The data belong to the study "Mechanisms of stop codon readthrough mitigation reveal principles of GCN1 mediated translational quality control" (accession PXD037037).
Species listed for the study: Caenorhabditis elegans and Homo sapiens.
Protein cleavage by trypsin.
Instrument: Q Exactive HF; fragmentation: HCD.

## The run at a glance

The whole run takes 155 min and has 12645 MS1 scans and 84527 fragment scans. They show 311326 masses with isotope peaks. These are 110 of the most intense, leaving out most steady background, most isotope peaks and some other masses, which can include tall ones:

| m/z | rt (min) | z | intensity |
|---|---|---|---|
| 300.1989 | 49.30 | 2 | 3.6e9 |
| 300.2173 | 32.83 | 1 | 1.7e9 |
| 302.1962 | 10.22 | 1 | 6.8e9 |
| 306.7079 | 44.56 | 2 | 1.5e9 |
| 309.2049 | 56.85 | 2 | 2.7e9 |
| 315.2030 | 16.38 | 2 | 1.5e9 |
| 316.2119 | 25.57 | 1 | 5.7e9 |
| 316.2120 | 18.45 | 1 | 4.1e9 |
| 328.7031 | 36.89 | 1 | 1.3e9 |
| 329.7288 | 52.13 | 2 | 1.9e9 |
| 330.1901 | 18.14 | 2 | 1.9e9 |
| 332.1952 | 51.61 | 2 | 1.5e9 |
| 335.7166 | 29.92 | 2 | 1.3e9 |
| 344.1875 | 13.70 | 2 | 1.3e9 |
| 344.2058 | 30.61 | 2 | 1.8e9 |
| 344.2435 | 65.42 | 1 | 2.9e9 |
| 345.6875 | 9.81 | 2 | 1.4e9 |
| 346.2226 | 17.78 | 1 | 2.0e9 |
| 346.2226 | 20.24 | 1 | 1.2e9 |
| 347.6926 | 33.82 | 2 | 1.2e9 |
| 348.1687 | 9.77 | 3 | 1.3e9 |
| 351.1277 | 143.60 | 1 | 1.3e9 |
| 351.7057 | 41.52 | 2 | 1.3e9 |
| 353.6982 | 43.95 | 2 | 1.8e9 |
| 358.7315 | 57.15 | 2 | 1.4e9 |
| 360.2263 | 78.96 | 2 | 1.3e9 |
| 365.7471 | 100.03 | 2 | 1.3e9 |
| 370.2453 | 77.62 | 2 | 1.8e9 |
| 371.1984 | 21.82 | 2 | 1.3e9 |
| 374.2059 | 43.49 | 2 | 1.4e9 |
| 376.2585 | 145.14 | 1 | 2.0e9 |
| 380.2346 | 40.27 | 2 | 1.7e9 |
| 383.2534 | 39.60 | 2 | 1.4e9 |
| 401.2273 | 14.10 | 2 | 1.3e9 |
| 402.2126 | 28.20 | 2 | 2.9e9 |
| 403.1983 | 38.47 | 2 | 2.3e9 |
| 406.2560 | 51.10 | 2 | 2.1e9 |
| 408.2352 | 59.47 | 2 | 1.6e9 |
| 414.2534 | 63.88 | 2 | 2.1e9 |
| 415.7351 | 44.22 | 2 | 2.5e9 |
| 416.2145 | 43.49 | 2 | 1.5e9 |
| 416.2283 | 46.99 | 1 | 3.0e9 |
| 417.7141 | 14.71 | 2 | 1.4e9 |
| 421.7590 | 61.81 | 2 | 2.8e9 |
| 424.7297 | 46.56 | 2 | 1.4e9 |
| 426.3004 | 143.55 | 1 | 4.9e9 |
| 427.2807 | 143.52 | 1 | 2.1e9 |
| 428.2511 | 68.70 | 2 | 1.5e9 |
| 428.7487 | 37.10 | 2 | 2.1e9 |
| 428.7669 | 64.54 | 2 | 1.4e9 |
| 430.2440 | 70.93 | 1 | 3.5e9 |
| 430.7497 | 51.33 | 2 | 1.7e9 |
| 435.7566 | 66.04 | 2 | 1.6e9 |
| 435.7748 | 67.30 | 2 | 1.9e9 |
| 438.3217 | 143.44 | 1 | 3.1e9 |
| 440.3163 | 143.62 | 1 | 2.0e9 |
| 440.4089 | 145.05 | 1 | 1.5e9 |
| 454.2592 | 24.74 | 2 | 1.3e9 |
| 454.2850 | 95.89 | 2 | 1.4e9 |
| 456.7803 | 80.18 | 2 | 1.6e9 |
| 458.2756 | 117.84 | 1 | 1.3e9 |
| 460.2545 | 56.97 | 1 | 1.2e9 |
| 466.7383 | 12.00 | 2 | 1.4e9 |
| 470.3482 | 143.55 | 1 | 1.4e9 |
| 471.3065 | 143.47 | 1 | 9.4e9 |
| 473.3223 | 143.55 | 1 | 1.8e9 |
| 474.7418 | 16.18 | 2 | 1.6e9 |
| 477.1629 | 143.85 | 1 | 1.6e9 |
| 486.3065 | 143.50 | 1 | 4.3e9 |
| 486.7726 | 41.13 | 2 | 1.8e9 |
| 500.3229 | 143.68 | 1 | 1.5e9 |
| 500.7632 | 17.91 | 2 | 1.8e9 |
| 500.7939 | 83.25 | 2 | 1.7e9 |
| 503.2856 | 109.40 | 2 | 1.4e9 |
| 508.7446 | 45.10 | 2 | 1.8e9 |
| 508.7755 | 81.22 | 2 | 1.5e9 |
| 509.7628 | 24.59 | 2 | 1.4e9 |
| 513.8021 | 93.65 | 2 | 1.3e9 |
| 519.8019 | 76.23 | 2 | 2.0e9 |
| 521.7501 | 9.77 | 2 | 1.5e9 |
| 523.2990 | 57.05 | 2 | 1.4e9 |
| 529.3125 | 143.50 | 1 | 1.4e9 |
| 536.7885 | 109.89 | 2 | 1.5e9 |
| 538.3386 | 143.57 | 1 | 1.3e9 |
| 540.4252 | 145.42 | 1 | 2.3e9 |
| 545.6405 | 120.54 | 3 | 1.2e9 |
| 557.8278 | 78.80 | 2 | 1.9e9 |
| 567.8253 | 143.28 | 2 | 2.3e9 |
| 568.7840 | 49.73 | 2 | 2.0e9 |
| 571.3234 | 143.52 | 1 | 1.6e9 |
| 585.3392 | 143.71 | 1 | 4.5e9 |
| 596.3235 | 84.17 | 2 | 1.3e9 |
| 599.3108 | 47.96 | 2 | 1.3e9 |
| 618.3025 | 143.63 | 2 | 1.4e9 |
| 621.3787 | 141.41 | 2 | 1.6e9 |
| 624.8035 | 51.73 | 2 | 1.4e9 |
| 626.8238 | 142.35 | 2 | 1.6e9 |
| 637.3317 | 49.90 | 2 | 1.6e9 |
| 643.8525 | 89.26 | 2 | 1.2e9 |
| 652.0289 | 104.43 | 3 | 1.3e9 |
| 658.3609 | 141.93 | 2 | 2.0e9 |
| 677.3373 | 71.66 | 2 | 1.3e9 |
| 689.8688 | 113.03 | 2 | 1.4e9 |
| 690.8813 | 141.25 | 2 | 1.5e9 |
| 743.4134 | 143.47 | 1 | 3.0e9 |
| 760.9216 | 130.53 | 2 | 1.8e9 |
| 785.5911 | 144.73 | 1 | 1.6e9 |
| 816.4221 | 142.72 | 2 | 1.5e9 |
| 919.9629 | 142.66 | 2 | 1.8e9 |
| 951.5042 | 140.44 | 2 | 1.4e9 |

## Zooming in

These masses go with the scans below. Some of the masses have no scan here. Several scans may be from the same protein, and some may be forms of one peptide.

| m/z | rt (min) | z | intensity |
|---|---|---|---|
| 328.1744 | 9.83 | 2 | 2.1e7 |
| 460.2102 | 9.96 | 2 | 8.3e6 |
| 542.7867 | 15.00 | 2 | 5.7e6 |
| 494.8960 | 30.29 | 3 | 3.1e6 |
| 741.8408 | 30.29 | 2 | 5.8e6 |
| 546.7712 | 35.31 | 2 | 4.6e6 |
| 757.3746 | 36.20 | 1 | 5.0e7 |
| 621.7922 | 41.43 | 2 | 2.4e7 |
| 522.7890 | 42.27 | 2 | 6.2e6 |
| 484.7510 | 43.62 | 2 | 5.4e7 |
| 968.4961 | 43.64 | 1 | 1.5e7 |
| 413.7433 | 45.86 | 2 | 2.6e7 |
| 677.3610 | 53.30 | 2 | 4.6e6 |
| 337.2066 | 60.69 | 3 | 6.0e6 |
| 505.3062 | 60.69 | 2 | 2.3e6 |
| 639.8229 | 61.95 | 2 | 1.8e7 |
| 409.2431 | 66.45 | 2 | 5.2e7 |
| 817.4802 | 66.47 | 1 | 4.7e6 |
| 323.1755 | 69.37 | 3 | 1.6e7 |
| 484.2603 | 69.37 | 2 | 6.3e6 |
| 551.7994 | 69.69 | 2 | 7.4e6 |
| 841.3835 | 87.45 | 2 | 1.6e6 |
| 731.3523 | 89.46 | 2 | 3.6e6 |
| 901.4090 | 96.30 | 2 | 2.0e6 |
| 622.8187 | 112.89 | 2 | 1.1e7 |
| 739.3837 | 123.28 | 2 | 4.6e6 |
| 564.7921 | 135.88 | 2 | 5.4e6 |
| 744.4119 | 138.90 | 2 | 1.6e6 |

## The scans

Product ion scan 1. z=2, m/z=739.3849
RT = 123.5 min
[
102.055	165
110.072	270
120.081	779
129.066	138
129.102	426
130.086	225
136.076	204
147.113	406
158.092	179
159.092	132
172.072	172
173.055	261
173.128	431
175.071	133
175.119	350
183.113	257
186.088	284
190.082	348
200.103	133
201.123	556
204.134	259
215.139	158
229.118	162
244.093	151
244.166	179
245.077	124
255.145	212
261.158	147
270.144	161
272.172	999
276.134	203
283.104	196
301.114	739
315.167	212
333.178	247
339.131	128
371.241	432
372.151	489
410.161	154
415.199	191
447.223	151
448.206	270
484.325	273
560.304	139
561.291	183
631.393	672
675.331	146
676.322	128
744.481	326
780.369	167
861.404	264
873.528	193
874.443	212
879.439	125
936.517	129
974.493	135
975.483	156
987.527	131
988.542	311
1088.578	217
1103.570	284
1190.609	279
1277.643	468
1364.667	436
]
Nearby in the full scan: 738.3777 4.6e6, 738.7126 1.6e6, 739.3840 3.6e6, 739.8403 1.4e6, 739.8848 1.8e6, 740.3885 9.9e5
Rank 1: ISSSDDEIFLVPR
How sure: very strong, 99%
Competing matches: -
What each peak is:
272.172 y2
120.081 imm. F
631.393 y5
201.123 b2
1277.643 y11
1364.667 y12
371.241 y3
173.128 a2
175.119 y1
744.481 y6
988.542 y8
1103.570 y9
1190.609 y10
484.325 y4
183.113 b2-H2O
255.145 y2-NH3
873.528 y7
158.092 y1-NH3
102.055 imm. E
270.144 b3-H2O
261.158 internal-IF
175.071 internal-SS
245.077 internal-DE

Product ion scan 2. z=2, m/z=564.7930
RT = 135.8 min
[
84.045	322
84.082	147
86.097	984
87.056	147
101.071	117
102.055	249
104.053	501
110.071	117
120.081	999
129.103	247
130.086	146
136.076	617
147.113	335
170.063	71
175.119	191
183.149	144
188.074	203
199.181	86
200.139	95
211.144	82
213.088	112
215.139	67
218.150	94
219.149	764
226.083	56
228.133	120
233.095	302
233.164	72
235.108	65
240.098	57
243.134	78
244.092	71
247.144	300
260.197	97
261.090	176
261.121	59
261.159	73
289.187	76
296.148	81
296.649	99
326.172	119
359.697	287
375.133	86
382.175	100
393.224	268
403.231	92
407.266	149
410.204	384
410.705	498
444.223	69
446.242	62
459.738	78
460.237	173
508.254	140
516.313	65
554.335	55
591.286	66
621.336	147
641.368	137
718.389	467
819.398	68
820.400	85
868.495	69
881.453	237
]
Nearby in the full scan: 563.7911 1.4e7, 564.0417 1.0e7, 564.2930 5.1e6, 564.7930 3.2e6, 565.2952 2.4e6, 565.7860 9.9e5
Rank 1: MENISFFLK
How sure: very strong, 99%
Competing matches: -
What each peak is:
120.081 imm. F
86.097 imm. L/I
104.053 imm. M
147.113 y1
84.045 imm. E-H2O
233.095 a2
102.055 imm. E
129.103 y1-H2O
261.090 b2
407.266 y3
87.056 imm. N
84.082 imm. K-NH3
130.086 y1-NH3
641.368 y5
382.175 internal-SFF
260.197 y2
375.133 b3
868.495 y7
554.335 y4

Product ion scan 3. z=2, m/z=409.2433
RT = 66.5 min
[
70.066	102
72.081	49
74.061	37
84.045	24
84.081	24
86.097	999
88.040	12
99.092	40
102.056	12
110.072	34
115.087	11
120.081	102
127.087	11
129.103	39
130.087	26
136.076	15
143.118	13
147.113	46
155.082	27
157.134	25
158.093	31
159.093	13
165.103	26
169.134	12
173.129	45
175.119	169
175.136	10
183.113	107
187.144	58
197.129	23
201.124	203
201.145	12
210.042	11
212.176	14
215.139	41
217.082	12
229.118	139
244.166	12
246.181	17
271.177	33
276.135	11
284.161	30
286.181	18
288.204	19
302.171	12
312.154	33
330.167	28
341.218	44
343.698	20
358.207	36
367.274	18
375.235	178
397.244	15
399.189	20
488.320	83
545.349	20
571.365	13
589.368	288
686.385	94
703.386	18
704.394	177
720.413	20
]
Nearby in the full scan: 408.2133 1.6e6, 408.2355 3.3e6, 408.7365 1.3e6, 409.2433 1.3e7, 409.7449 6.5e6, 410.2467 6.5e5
Rank 1: LDTLSIR
How sure: strong, 90%
Competing matches: IDTLSIR [very weak, 5%]
What each peak is, assuming the first:
86.097 imm. L/I
589.368 y5
201.124 a2
375.235 y3
704.394 y6
175.119 y1
229.118 b2
686.385 y6-H2O
488.320 y4
187.144 internal-TL-CO
215.139 internal-TL
74.061 imm. T
358.207 y3-NH3
312.154 b3-H2O
271.177 y2-NH3
158.093 y1-NH3
330.167 b3
197.129 internal-TL-H2O
343.698 y6-H2O^2+
288.204 y2
286.181 y5-H2O^2+
302.171 a3
88.040 imm. D
217.082 internal-DT

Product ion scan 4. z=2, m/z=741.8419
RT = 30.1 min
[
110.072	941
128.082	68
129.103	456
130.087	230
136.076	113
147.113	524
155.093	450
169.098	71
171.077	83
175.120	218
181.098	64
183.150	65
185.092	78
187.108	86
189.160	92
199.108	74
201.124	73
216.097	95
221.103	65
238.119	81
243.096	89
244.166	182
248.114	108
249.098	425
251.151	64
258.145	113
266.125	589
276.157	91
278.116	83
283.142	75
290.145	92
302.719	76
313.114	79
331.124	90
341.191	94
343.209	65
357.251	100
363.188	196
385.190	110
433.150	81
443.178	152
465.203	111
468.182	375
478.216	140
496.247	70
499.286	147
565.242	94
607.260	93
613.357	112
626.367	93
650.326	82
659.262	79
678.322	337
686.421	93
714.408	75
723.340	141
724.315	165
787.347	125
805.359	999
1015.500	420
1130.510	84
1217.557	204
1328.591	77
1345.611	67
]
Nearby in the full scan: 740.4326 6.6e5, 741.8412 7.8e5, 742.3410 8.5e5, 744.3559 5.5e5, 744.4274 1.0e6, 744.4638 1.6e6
Rank 1: HQSDPIPTEDSEK
How sure: very strong, 99%
Competing matches: -
What each peak is:
805.359 y7
110.072 imm. H
266.125 b2
147.113 y1
129.103 y1-H2O
249.098 b2-NH3
1015.500 y9
468.182 b4
678.322 b6
130.087 y1-NH3
1217.557 y11
363.188 y3
443.178 internal-PTED
478.216 y4
787.347 y7-H2O
258.145 y2-H2O
248.114 b2-H2O
216.097 internal-QS
565.242 b5
607.260 y5
276.157 y2
331.124 internal-QSD
1130.510 y10
650.326 a6
313.114 internal-QSD-H2O
1328.591 y12-NH3
199.108 internal-PT
1345.611 y12
181.098 internal-PT-H2O

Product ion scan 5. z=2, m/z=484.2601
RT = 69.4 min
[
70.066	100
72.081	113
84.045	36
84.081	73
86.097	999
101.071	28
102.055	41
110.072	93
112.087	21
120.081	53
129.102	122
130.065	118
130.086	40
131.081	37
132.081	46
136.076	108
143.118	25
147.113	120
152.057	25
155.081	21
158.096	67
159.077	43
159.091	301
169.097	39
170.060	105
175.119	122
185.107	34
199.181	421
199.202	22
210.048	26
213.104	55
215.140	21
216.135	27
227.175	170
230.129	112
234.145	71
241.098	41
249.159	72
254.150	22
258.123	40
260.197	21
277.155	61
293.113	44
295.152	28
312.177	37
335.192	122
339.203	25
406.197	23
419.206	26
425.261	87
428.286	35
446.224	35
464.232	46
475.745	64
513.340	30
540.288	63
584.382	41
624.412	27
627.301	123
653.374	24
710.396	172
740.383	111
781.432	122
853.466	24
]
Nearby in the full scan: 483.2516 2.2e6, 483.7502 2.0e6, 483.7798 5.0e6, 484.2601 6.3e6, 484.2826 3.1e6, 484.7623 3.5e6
Rank 1: WAGIDIHR
How sure: very strong, 99%
Competing matches: -
What each peak is:
86.097 imm. L/I
159.091 imm. W
710.396 y6
175.119 y1
781.432 y7
230.129 a2
110.072 imm. H
425.261 y3
475.745 precursor-NH3^2+
540.288 y4
258.123 b2
312.177 y2
295.152 y2-NH3
653.374 y5
112.087 imm. R-NH3

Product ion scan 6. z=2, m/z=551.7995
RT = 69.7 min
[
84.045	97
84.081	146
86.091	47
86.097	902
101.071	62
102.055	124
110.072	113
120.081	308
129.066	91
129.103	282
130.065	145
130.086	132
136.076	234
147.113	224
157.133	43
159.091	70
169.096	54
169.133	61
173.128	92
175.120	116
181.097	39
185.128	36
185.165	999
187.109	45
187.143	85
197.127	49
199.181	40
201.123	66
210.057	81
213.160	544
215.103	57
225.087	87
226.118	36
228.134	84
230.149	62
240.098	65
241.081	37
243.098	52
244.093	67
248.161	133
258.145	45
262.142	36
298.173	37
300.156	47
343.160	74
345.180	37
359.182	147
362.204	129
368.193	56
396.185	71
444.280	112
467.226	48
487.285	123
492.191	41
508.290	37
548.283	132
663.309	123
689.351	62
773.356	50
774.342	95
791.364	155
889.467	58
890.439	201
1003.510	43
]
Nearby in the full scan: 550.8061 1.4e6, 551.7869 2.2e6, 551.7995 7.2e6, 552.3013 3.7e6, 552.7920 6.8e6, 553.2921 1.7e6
Rank 1: VLVQDWNTK
How sure: very strong, 99%
Competing matches: -
What each peak is:
185.165 a2
86.097 imm. L/I
213.160 b2
129.103 y1-H2O
147.113 y1
890.439 y7
791.364 y6
84.081 imm. K-NH3
248.161 y2
130.086 y1-NH3
548.283 y4
362.204 y3
663.309 y5
84.045 imm. Q-NH3
774.342 y6-NH3
228.134 internal-VQ
343.160 internal-VQD
396.185 y6^2+
159.091 imm. W
244.093 internal-QD
101.071 imm. Q
230.149 y2-H2O
773.356 y6-H2O
1003.510 y8
345.180 y3-NH3

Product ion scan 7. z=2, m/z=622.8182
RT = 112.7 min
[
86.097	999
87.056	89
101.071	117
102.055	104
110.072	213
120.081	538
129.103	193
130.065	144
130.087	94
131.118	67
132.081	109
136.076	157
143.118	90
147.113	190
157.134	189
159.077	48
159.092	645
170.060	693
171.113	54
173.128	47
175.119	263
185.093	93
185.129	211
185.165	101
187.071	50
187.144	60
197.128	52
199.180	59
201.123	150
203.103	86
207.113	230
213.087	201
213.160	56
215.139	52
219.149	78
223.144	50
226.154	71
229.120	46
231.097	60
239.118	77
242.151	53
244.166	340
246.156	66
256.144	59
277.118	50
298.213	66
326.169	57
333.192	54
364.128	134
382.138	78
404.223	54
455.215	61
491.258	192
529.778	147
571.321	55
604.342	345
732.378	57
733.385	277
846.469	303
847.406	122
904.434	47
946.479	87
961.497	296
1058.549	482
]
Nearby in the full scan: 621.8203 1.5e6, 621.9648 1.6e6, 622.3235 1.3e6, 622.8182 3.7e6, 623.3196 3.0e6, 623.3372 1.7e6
Rank 1: WPDLELSQTR
How sure: very strong, 99%
Competing matches: -
What each peak is:
86.097 imm. L/I
159.092 imm. W
1058.549 y9
604.342 y5
846.469 y7
961.497 y8
733.385 y6
175.119 y1
491.258 y4
529.778 y9^2+
101.071 imm. Q
102.055 imm. E
455.215 internal-PDLE
256.144 a2
326.169 internal-PDL
404.223 y3

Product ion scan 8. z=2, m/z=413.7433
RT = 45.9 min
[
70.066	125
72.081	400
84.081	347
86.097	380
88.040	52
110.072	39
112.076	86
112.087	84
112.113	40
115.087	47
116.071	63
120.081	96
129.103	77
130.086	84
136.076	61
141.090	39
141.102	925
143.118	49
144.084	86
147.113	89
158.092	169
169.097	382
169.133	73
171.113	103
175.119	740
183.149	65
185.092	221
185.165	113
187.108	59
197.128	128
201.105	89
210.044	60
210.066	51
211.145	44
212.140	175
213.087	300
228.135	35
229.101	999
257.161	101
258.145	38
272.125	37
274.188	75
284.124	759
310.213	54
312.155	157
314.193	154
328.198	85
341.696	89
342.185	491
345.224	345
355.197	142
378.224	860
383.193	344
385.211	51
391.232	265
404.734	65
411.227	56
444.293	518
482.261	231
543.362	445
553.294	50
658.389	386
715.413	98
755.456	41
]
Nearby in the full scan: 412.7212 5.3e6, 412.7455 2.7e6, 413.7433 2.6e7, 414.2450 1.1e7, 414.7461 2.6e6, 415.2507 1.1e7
Rank 1: GLDPVAVR
How sure: moderate, 70%
Competing matches: -
What each peak is:
175.119 y1
444.293 y4
72.081 imm. V
86.097 imm. L/I
345.224 y3
383.193 b4
482.261 b5
158.092 y1-NH3
312.155 internal-DPV
355.197 a4
70.066 imm. P
171.113 b2
257.161 y2-NH3
328.198 y3-NH3
112.087 imm. R-NH3
274.188 y2
404.734 precursor-H2O^2+
88.040 imm. D
553.294 b6
143.118 a2
258.145 a3

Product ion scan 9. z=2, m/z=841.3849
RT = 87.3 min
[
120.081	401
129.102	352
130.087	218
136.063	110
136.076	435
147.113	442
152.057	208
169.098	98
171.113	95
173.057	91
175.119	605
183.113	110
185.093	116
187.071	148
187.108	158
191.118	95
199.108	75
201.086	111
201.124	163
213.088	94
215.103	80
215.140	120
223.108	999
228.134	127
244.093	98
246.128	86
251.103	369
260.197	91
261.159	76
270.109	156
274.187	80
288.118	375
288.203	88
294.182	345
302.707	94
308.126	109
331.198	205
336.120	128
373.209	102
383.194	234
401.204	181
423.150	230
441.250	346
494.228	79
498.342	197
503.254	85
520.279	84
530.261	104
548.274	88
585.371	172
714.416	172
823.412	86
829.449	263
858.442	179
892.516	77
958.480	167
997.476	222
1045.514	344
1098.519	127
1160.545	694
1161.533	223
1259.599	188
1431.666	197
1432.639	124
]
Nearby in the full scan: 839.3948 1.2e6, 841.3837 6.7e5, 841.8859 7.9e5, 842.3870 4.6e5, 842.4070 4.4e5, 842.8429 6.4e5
Rank 1: SYGDVDSEDESPILR
How sure: very strong, 99%
Competing matches: -
What each peak is:
223.108 a2
1160.545 y10
175.119 y1
136.076 imm. Y
251.103 b2
1045.514 y9
829.449 y7
423.150 b4
498.342 y4
1431.666 y13
1259.599 y11
585.371 y5
714.416 y6
958.480 y8
187.108 internal-DV-CO
336.120 internal-YGD
185.093 internal-SP
308.126 b3
173.057 internal-GD
288.203 y2
215.103 internal-DV

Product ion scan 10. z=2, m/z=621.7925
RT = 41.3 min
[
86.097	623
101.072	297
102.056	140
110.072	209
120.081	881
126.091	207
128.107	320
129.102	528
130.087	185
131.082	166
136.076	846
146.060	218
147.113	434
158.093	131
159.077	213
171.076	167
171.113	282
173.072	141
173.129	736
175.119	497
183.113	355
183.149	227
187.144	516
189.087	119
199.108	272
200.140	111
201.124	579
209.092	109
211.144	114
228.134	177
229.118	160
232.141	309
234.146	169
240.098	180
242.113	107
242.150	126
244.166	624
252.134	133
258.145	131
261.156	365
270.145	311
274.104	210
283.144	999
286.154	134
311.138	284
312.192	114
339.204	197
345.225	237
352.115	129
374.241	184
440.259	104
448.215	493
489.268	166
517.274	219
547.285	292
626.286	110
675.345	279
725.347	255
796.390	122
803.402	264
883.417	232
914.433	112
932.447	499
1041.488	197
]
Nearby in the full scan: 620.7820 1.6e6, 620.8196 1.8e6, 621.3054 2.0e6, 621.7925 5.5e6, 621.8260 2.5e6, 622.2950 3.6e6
Rank 1: FYEQQVGSER
How sure: very strong, 99%
Competing matches: -
What each peak is:
283.144 a2
120.081 imm. F
136.076 imm. Y
932.447 y8
175.119 y1
448.215 y4
101.072 imm. Q
547.285 y5
311.138 b2
675.345 y6
803.402 y7
274.104 internal-GSE
102.056 imm. E
286.154 y2-H2O
158.093 y1-NH3
914.433 y8-H2O

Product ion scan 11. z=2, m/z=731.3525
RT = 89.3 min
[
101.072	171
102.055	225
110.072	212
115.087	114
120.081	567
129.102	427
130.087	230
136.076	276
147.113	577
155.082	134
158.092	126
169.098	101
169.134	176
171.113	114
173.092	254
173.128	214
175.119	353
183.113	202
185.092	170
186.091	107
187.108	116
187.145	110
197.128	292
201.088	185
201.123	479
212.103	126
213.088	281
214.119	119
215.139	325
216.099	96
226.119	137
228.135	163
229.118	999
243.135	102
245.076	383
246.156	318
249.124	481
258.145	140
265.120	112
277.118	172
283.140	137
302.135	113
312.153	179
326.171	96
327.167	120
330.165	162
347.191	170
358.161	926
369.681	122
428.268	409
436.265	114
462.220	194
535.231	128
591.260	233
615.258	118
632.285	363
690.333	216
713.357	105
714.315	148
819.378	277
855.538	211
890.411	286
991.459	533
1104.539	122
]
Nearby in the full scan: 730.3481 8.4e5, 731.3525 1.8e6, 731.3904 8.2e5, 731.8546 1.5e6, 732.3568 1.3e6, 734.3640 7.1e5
Rank 1: IDEITAEVEDAEK
How sure: very strong, 99%
Competing matches: -
What each peak is:
229.118 b2
358.161 b3
147.113 y1
991.459 y9
201.123 a2
129.102 y1-H2O
890.411 y8
819.378 y7
591.260 y5
130.087 y1-NH3
102.055 imm. E
690.333 y6
462.220 y4
347.191 y3
330.165 a3
258.145 y2-H2O
1104.539 y10
302.135 internal-TAE

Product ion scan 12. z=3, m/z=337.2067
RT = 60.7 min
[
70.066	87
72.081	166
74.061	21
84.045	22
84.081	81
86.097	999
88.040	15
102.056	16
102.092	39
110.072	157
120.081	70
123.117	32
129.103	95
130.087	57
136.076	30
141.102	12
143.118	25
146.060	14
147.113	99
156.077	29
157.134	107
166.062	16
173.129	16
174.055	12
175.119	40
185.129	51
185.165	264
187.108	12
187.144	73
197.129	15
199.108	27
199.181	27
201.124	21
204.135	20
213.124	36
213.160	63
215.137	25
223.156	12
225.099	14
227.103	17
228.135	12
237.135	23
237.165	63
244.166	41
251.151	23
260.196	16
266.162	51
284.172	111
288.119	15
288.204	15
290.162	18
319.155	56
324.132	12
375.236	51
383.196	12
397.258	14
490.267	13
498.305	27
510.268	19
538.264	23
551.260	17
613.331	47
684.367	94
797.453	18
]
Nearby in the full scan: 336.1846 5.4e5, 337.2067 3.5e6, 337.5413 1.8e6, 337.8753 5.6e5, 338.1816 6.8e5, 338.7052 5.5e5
Rank 1: IVLADTLHK
How sure: very strong, 99%
Competing matches: -
What each peak is:
86.097 imm. L/I
185.165 a2
72.081 imm. V
110.072 imm. H
284.172 y2
157.134 internal-LA-CO
147.113 y1
129.103 y1-H2O
684.367 y6
84.081 imm. K-NH3
187.144 internal-TL-CO
213.160 b2
130.087 y1-NH3
185.129 internal-LA
266.162 y2-H2O
613.331 y5
498.305 y4
215.137 internal-TL
251.151 internal-LH
74.061 y1^2+
797.453 y7
288.119 internal-ADT
197.129 internal-TL-H2O
88.040 imm. D
397.258 y3
223.156 internal-LH-CO

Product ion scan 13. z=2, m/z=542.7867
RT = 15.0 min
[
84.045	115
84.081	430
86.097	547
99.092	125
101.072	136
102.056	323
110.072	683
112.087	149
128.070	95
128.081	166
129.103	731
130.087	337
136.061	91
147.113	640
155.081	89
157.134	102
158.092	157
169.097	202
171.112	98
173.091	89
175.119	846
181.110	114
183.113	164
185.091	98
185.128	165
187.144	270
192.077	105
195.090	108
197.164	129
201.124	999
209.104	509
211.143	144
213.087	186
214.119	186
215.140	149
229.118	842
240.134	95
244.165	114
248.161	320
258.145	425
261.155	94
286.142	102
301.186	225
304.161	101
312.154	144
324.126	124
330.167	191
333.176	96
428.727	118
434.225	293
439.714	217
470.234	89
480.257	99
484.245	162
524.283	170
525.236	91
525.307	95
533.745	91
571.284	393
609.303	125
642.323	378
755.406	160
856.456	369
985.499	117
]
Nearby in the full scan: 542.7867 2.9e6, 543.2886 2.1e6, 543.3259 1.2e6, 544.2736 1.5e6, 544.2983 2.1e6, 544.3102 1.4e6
Rank 1: VETLAHGETK
How sure: very strong, 99%
Competing matches: -
What each peak is:
201.124 a2
229.118 b2
129.103 y1-H2O
110.072 imm. H
147.113 y1
86.097 imm. L/I
209.104 internal-AH
84.081 imm. K-NH3
571.284 y5
642.323 y6
856.456 y8
130.087 y1-NH3
102.056 imm. E
248.161 y2
434.225 y4
187.144 internal-TL-CO
330.167 b3
185.128 internal-LA
484.245 y9-H2O^2+
755.406 y7
215.140 internal-TL
312.154 b3-H2O
428.727 y8^2+
985.499 y9
84.045 imm. E-H2O
181.110 internal-AH-CO
157.134 internal-LA-CO
286.142 y5^2+

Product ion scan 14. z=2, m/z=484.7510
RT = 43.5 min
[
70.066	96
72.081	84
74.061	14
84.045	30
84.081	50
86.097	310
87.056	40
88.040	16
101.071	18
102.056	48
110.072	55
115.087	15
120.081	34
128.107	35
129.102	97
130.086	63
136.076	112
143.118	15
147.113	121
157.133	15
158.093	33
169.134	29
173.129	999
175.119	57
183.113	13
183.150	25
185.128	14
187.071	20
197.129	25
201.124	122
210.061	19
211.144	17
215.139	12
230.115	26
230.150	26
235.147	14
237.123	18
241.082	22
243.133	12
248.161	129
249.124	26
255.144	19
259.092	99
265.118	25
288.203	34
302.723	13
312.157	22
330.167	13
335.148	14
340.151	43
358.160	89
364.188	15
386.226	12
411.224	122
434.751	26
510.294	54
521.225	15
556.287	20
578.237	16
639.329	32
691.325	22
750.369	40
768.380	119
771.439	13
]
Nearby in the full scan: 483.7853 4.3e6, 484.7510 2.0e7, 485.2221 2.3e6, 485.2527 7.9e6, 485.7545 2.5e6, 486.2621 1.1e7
Rank 1: SIEEVYTK
How sure: very strong, 99%
Competing matches: -
What each peak is:
173.129 a2
86.097 imm. L/I
248.161 y2
201.124 b2
411.224 y3
147.113 y1
768.380 y6
136.076 imm. Y
259.092 internal-EE
129.102 y1-H2O
358.160 internal-EEV
72.081 imm. V
130.086 y1-NH3
510.294 y4
84.081 imm. K-NH3
102.056 imm. E
340.151 internal-EEV-H2O
750.369 y6-H2O
84.045 imm. E-H2O
230.150 y2-H2O
265.118 internal-YT
312.157 b3-H2O
241.082 internal-EE-H2O
237.123 internal-YT-CO
364.188 internal-VYT
521.225 internal-EEVY
74.061 imm. T
330.167 b3
183.113 b2-H2O
215.139 internal-IE-CO
243.133 internal-IE

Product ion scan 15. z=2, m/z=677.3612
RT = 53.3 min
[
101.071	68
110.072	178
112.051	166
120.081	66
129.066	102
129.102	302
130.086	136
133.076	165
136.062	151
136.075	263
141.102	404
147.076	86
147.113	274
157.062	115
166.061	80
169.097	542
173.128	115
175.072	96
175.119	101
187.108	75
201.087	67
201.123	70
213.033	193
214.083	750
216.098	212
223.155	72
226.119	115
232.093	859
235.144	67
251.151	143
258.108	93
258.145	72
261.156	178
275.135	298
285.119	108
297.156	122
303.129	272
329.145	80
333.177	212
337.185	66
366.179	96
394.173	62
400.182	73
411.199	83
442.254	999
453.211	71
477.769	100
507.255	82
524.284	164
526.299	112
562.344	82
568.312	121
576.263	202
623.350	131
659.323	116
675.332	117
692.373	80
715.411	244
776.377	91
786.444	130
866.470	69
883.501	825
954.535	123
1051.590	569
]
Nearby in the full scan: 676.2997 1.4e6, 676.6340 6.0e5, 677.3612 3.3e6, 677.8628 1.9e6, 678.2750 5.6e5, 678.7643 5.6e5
Rank 1: SSGAPAPAGANLVNK
How sure: very strong, 99%
Competing matches: -
What each peak is:
442.254 y9^2+
232.093 b3
883.501 y9
214.083 b3-H2O
1051.590 y11
169.097 internal-AP
141.102 internal-AP-CO
129.102 y1-H2O
275.135 a4
147.113 y1
303.129 b4
715.411 y7
216.098 internal-SGA
261.156 y2
524.284 internal-PAGANL
130.086 y1-NH3
786.444 y8
954.535 y10
297.156 internal-GAPA
157.062 b2-H2O
226.119 internal-GAP
526.299 y11^2+
285.119 b4-H2O
129.066 internal-GA
477.769 y10^2+
175.072 b2
147.076 a2
411.199 internal-PAGAN
400.182 b5
453.211 b6-H2O
866.470 y9-NH3
101.071 internal-GA-CO
337.185 internal-APAP

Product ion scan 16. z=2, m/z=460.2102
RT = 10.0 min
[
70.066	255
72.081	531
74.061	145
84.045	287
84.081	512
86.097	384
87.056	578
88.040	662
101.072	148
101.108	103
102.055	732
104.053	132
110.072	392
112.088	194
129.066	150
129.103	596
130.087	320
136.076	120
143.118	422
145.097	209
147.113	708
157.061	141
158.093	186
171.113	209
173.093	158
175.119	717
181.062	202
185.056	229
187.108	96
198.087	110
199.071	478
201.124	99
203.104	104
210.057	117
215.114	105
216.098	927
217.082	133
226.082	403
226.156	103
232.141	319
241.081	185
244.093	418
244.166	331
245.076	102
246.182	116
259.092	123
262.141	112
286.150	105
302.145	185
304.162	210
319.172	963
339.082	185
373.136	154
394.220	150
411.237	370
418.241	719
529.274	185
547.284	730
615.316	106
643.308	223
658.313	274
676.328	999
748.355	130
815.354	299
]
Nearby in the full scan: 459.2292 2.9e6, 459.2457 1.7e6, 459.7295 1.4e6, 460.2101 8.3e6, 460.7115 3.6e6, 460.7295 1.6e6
Rank 1: NEEEVSGR
How sure: very strong, 99%
Competing matches: -
What each peak is:
676.328 y6
319.172 y3
216.098 a2
102.055 imm. E
547.284 y5
418.241 y4
175.119 y1
87.056 a1
72.081 imm. V
244.093 b2
226.082 b2-H2O
232.141 y2
84.045 imm. E-H2O
658.313 y6-H2O
112.088 imm. R-NH3
158.093 y1-NH3
241.081 internal-EE-H2O
302.145 y3-NH3
529.274 y5-H2O
373.136 b3
259.092 internal-EE
215.114 y2-NH3
187.108 internal-VS

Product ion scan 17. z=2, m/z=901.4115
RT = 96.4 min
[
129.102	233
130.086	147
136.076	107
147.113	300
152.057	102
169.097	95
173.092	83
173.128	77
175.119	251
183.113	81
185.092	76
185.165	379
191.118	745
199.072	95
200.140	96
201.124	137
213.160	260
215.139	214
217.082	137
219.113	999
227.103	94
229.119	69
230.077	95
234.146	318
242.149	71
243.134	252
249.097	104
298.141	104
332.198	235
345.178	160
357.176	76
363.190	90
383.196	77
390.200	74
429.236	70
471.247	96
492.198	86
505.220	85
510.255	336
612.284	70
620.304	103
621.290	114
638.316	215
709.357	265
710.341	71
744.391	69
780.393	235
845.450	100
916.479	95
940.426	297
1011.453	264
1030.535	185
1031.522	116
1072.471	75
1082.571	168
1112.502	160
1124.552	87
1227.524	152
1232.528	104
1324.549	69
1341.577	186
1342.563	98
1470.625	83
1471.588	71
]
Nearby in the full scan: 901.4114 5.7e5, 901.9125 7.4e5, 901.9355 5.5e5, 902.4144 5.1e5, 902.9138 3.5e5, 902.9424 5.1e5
Rank 1: AFLENDTAC(cam)AAQFESK
How sure: very strong, 99%
Competing matches: -
What each peak is:
219.113 b2
191.118 a2
510.255 y4
234.146 y2
147.113 y1
940.426 y8
709.357 y6
1011.453 y9
243.134 internal-LE
332.198 b3
780.393 y7
129.102 y1-H2O
638.316 y5
215.139 internal-LE-CO
1341.577 y12
1112.502 y10
345.178 y3-H2O
1227.524 y11
130.086 y1-NH3
217.082 internal-DT
621.290 y5-NH3
620.304 y5-H2O
230.077 internal-ND
199.072 internal-DT-H2O
363.190 y3
1470.625 y13
173.092 internal-TA
357.176 internal-LEN
390.200 internal-FLE
1324.549 y12-NH3

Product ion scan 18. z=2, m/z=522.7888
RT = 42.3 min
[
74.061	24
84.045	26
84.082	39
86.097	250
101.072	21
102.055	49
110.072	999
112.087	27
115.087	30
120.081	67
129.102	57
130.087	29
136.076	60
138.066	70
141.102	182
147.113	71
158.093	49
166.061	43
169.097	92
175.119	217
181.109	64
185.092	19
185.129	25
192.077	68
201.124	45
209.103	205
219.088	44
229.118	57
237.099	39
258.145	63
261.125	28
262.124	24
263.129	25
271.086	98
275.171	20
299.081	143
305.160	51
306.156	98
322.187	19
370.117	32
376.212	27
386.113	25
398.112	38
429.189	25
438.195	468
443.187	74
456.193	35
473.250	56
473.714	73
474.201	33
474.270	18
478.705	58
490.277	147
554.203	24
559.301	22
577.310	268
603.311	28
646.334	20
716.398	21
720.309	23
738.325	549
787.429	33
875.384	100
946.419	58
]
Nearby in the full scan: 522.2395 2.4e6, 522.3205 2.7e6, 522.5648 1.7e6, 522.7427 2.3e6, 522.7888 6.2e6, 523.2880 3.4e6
Rank 1: SGIALEAQQK
How sure: strong, 90%
Competing matches: -
What each peak is:
86.097 imm. L/I
147.113 y1
258.145 b3
129.102 y1-H2O
102.055 imm. E
84.082 imm. K-NH3
787.429 y7
130.087 y1-NH3
603.311 y5
84.045 imm. E-H2O
716.398 y6
101.072 imm. Q
275.171 y2
474.270 y4

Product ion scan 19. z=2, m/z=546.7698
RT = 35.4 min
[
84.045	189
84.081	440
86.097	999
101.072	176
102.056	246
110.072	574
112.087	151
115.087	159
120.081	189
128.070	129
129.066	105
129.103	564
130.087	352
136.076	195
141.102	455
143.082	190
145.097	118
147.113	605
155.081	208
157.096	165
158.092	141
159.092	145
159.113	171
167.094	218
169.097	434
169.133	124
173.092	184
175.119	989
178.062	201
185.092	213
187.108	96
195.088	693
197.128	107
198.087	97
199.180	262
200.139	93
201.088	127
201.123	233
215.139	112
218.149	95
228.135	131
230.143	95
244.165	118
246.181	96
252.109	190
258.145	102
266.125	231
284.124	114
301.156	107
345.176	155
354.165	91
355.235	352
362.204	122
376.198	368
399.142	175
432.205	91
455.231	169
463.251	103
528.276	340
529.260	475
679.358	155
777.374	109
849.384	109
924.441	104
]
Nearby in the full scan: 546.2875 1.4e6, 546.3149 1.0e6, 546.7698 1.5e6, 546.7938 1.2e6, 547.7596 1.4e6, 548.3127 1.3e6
Rank 1: PAFGDAATGSAK
How sure: very strong, 99%
Competing matches: -
What each peak is:
147.113 y1
129.103 y1-H2O
141.102 a2
84.081 imm. K-NH3
169.097 b2
130.087 y1-NH3
201.123 y2-NH3
120.081 imm. F
345.176 y4-NH3
362.204 y4
777.374 y9
924.441 y10
463.251 y5
218.149 y2
200.139 y2-H2O

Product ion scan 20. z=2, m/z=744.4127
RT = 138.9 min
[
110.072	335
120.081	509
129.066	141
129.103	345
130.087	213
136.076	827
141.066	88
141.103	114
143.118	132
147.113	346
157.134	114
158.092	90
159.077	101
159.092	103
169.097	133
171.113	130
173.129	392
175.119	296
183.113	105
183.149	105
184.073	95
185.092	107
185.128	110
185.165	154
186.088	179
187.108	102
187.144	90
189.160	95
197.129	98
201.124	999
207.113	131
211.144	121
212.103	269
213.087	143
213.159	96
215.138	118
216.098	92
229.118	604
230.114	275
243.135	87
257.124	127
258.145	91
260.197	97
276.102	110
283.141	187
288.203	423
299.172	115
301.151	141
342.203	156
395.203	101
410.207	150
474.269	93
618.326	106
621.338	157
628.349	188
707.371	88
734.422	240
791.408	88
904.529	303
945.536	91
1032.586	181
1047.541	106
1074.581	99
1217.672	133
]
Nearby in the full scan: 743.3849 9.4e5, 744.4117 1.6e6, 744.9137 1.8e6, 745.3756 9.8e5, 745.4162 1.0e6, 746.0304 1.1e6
Rank 1: DLIVTQTVWEGVK
How sure: strong, 90%
Competing matches: -
What each peak is:
201.124 a2
229.118 b2
147.113 y1
129.103 y1-H2O
130.087 y1-NH3
342.203 b3
1047.541 y9
618.326 y5
159.092 imm. W

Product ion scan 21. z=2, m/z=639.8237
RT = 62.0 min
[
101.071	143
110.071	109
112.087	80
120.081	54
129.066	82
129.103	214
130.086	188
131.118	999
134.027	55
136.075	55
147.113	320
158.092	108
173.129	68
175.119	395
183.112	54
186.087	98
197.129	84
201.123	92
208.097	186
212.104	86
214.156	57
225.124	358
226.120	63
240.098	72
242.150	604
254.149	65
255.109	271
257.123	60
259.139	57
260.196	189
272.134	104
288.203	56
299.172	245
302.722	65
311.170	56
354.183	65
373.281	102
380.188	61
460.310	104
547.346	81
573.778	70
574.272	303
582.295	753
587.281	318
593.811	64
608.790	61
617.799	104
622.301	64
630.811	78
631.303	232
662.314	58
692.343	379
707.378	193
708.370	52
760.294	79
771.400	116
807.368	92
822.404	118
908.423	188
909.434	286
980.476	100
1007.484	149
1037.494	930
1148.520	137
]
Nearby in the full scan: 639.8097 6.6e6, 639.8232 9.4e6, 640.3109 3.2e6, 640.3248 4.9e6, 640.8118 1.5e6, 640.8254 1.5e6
Rank 1: LQGASDC(cam)SSLLK
How sure: very strong, 99%
Competing matches: -
What each peak is:
1037.494 y10
242.150 b2
225.124 b2-NH3
147.113 y1
574.272 y11-H2O^2+
909.434 y8
299.172 b3
631.303 precursor-NH3^2+
129.103 y1-H2O
707.378 y6
260.196 y2
130.086 y1-NH3
101.071 imm. Q
1148.520 y11-NH3
822.404 y7
158.092 internal-QG-CO
460.310 y4
373.281 y3
980.476 y9
186.087 internal-QG
201.123 internal-SL
129.066 internal-GA
547.346 y5
630.811 precursor-H2O^2+
173.129 internal-SL-CO
257.123 internal-QGA
214.156 a2
183.112 internal-SL-H2O

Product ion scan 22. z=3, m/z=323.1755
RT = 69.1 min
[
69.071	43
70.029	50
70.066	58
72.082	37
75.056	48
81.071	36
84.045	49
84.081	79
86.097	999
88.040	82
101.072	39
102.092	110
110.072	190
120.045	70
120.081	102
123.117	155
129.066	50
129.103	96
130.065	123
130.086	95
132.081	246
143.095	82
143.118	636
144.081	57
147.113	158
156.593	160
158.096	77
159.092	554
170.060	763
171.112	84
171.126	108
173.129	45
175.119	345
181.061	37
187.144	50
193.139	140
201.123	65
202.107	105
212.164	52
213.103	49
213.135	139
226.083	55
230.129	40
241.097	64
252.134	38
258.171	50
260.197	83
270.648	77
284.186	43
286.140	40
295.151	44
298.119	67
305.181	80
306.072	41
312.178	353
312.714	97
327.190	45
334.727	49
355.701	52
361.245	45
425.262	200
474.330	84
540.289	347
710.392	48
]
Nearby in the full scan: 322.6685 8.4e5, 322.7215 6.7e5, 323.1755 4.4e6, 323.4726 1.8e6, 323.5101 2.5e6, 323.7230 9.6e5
Same neutral mass as scan 5, in a different charge state and at about the same time. The peaks in common include that scan's y1, y2, y3, y4 and y6.
Rank 1: WAGIDIHR
How sure: very strong, 99%
Competing matches: -
What each peak is:
86.097 imm. L/I
143.118 internal-GI-CO
159.092 imm. W
312.178 y2
540.289 y4
175.119 y1
425.262 y3
110.072 imm. H
156.593 y2^2+
213.135 y3^2+
171.112 internal-GI
88.040 imm. D
270.648 y4^2+
355.701 y6^2+
129.066 internal-AG
710.392 y6
327.190 y5^2+
295.151 y2-NH3
230.129 a2
286.140 internal-GID
101.072 internal-AG-CO

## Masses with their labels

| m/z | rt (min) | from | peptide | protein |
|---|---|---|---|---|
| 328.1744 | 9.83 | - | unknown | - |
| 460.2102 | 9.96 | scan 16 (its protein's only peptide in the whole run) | NEEEVSGR | T13F2.2 (rests on one peptide) |
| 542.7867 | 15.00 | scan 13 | VETLAHGETK | PapD_N domain-containing protein (O44170) |
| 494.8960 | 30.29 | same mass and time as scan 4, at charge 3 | HQSDPIPTEDSEK | skr-2 |
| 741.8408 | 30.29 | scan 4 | HQSDPIPTEDSEK | skr-2 |
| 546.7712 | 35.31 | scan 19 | PAFGDAATGSAK | dnj-25 |
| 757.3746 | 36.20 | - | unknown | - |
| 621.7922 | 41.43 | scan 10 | FYEQQVGSER | cct-7 |
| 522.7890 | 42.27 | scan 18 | SGIALEAQQK | cpn-1 |
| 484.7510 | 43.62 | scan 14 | SIEEVYTK | ZC434.8 |
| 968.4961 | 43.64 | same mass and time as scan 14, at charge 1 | SIEEVYTK | ZC434.8 |
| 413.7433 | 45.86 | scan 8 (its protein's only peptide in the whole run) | GLDPVAVR (uncertain) | KNSTRN, if the peptide is right (rests on one peptide) |
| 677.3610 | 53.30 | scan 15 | SSGAPAPAGANLVNK | Uncharacterized protein (Q9U2F4) |
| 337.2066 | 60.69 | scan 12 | IVLADTLHK | dnj-25 |
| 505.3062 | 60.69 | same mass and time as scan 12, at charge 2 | IVLADTLHK | dnj-25 |
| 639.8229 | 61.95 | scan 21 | LQGASDC(cam)SSLLK | ZC434.8 |
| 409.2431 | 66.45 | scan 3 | LDTLSIR | snr-3 |
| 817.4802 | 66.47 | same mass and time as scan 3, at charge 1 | LDTLSIR | snr-3 |
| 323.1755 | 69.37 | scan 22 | WAGIDIHR | cct-7 |
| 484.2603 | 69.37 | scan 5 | WAGIDIHR | cct-7 |
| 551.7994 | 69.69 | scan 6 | VLVQDWNTK | pah-1 |
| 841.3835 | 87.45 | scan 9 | SYGDVDSEDESPILR | dnj-25 |
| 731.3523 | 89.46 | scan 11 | IDEITAEVEDAEK | rpn-7 |
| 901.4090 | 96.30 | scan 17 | AFLENDTAC(cam)AAQFESK | PapD_N domain-containing protein (O44170) |
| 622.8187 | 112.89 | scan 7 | WPDLELSQTR | rpn-7 |
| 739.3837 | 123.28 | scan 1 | ISSSDDEIFLVPR | skr-2 |
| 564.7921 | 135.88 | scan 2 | MENISFFLK | cpn-1 |
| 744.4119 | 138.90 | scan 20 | DLIVTQTVWEGVK | dis-3 |

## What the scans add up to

- Scans 1 and 4: 2 peptides of Skp1-related protein (skr-2, G5EDD8). These scans cover residues 18-30 and 79-91 of its 174 residues.
- Scans 2 and 18: 2 peptides of CPN-1 (cpn-1, G5EFB5). These scans cover residues 13-22 and 91-99 of its 192 residues.
- Scans 5, 10 and 22: 2 peptides of T-complex protein 1 subunit eta (cct-7, Q9TZS5). These scans cover residues 346-355 and 472-479 of its 535 residues.
- Scans 7 and 11: 2 peptides of 26S proteasome non-ATPase regulatory subunit 6 (rpn-7, Q20585). These scans cover residues 26-35 and 95-107 of its 410 residues.
- Scans 9, 12 and 19: 3 peptides of J domain-containing protein (dnj-25, A0A486WXP9). These scans cover residues 75-83, 381-395 and 640-651 of its 786 residues.
- Scans 13 and 17: 2 peptides of PapD_N domain-containing protein (B0273.1, O44170). These scans cover residues 149-164 and 211-220 of its 223 residues.
- Scans 14 and 21: 2 peptides of Probable arginine kinase ZC434.8 (ZC434.8, Q27535). These scans cover residues 10-29 of its 360 residues.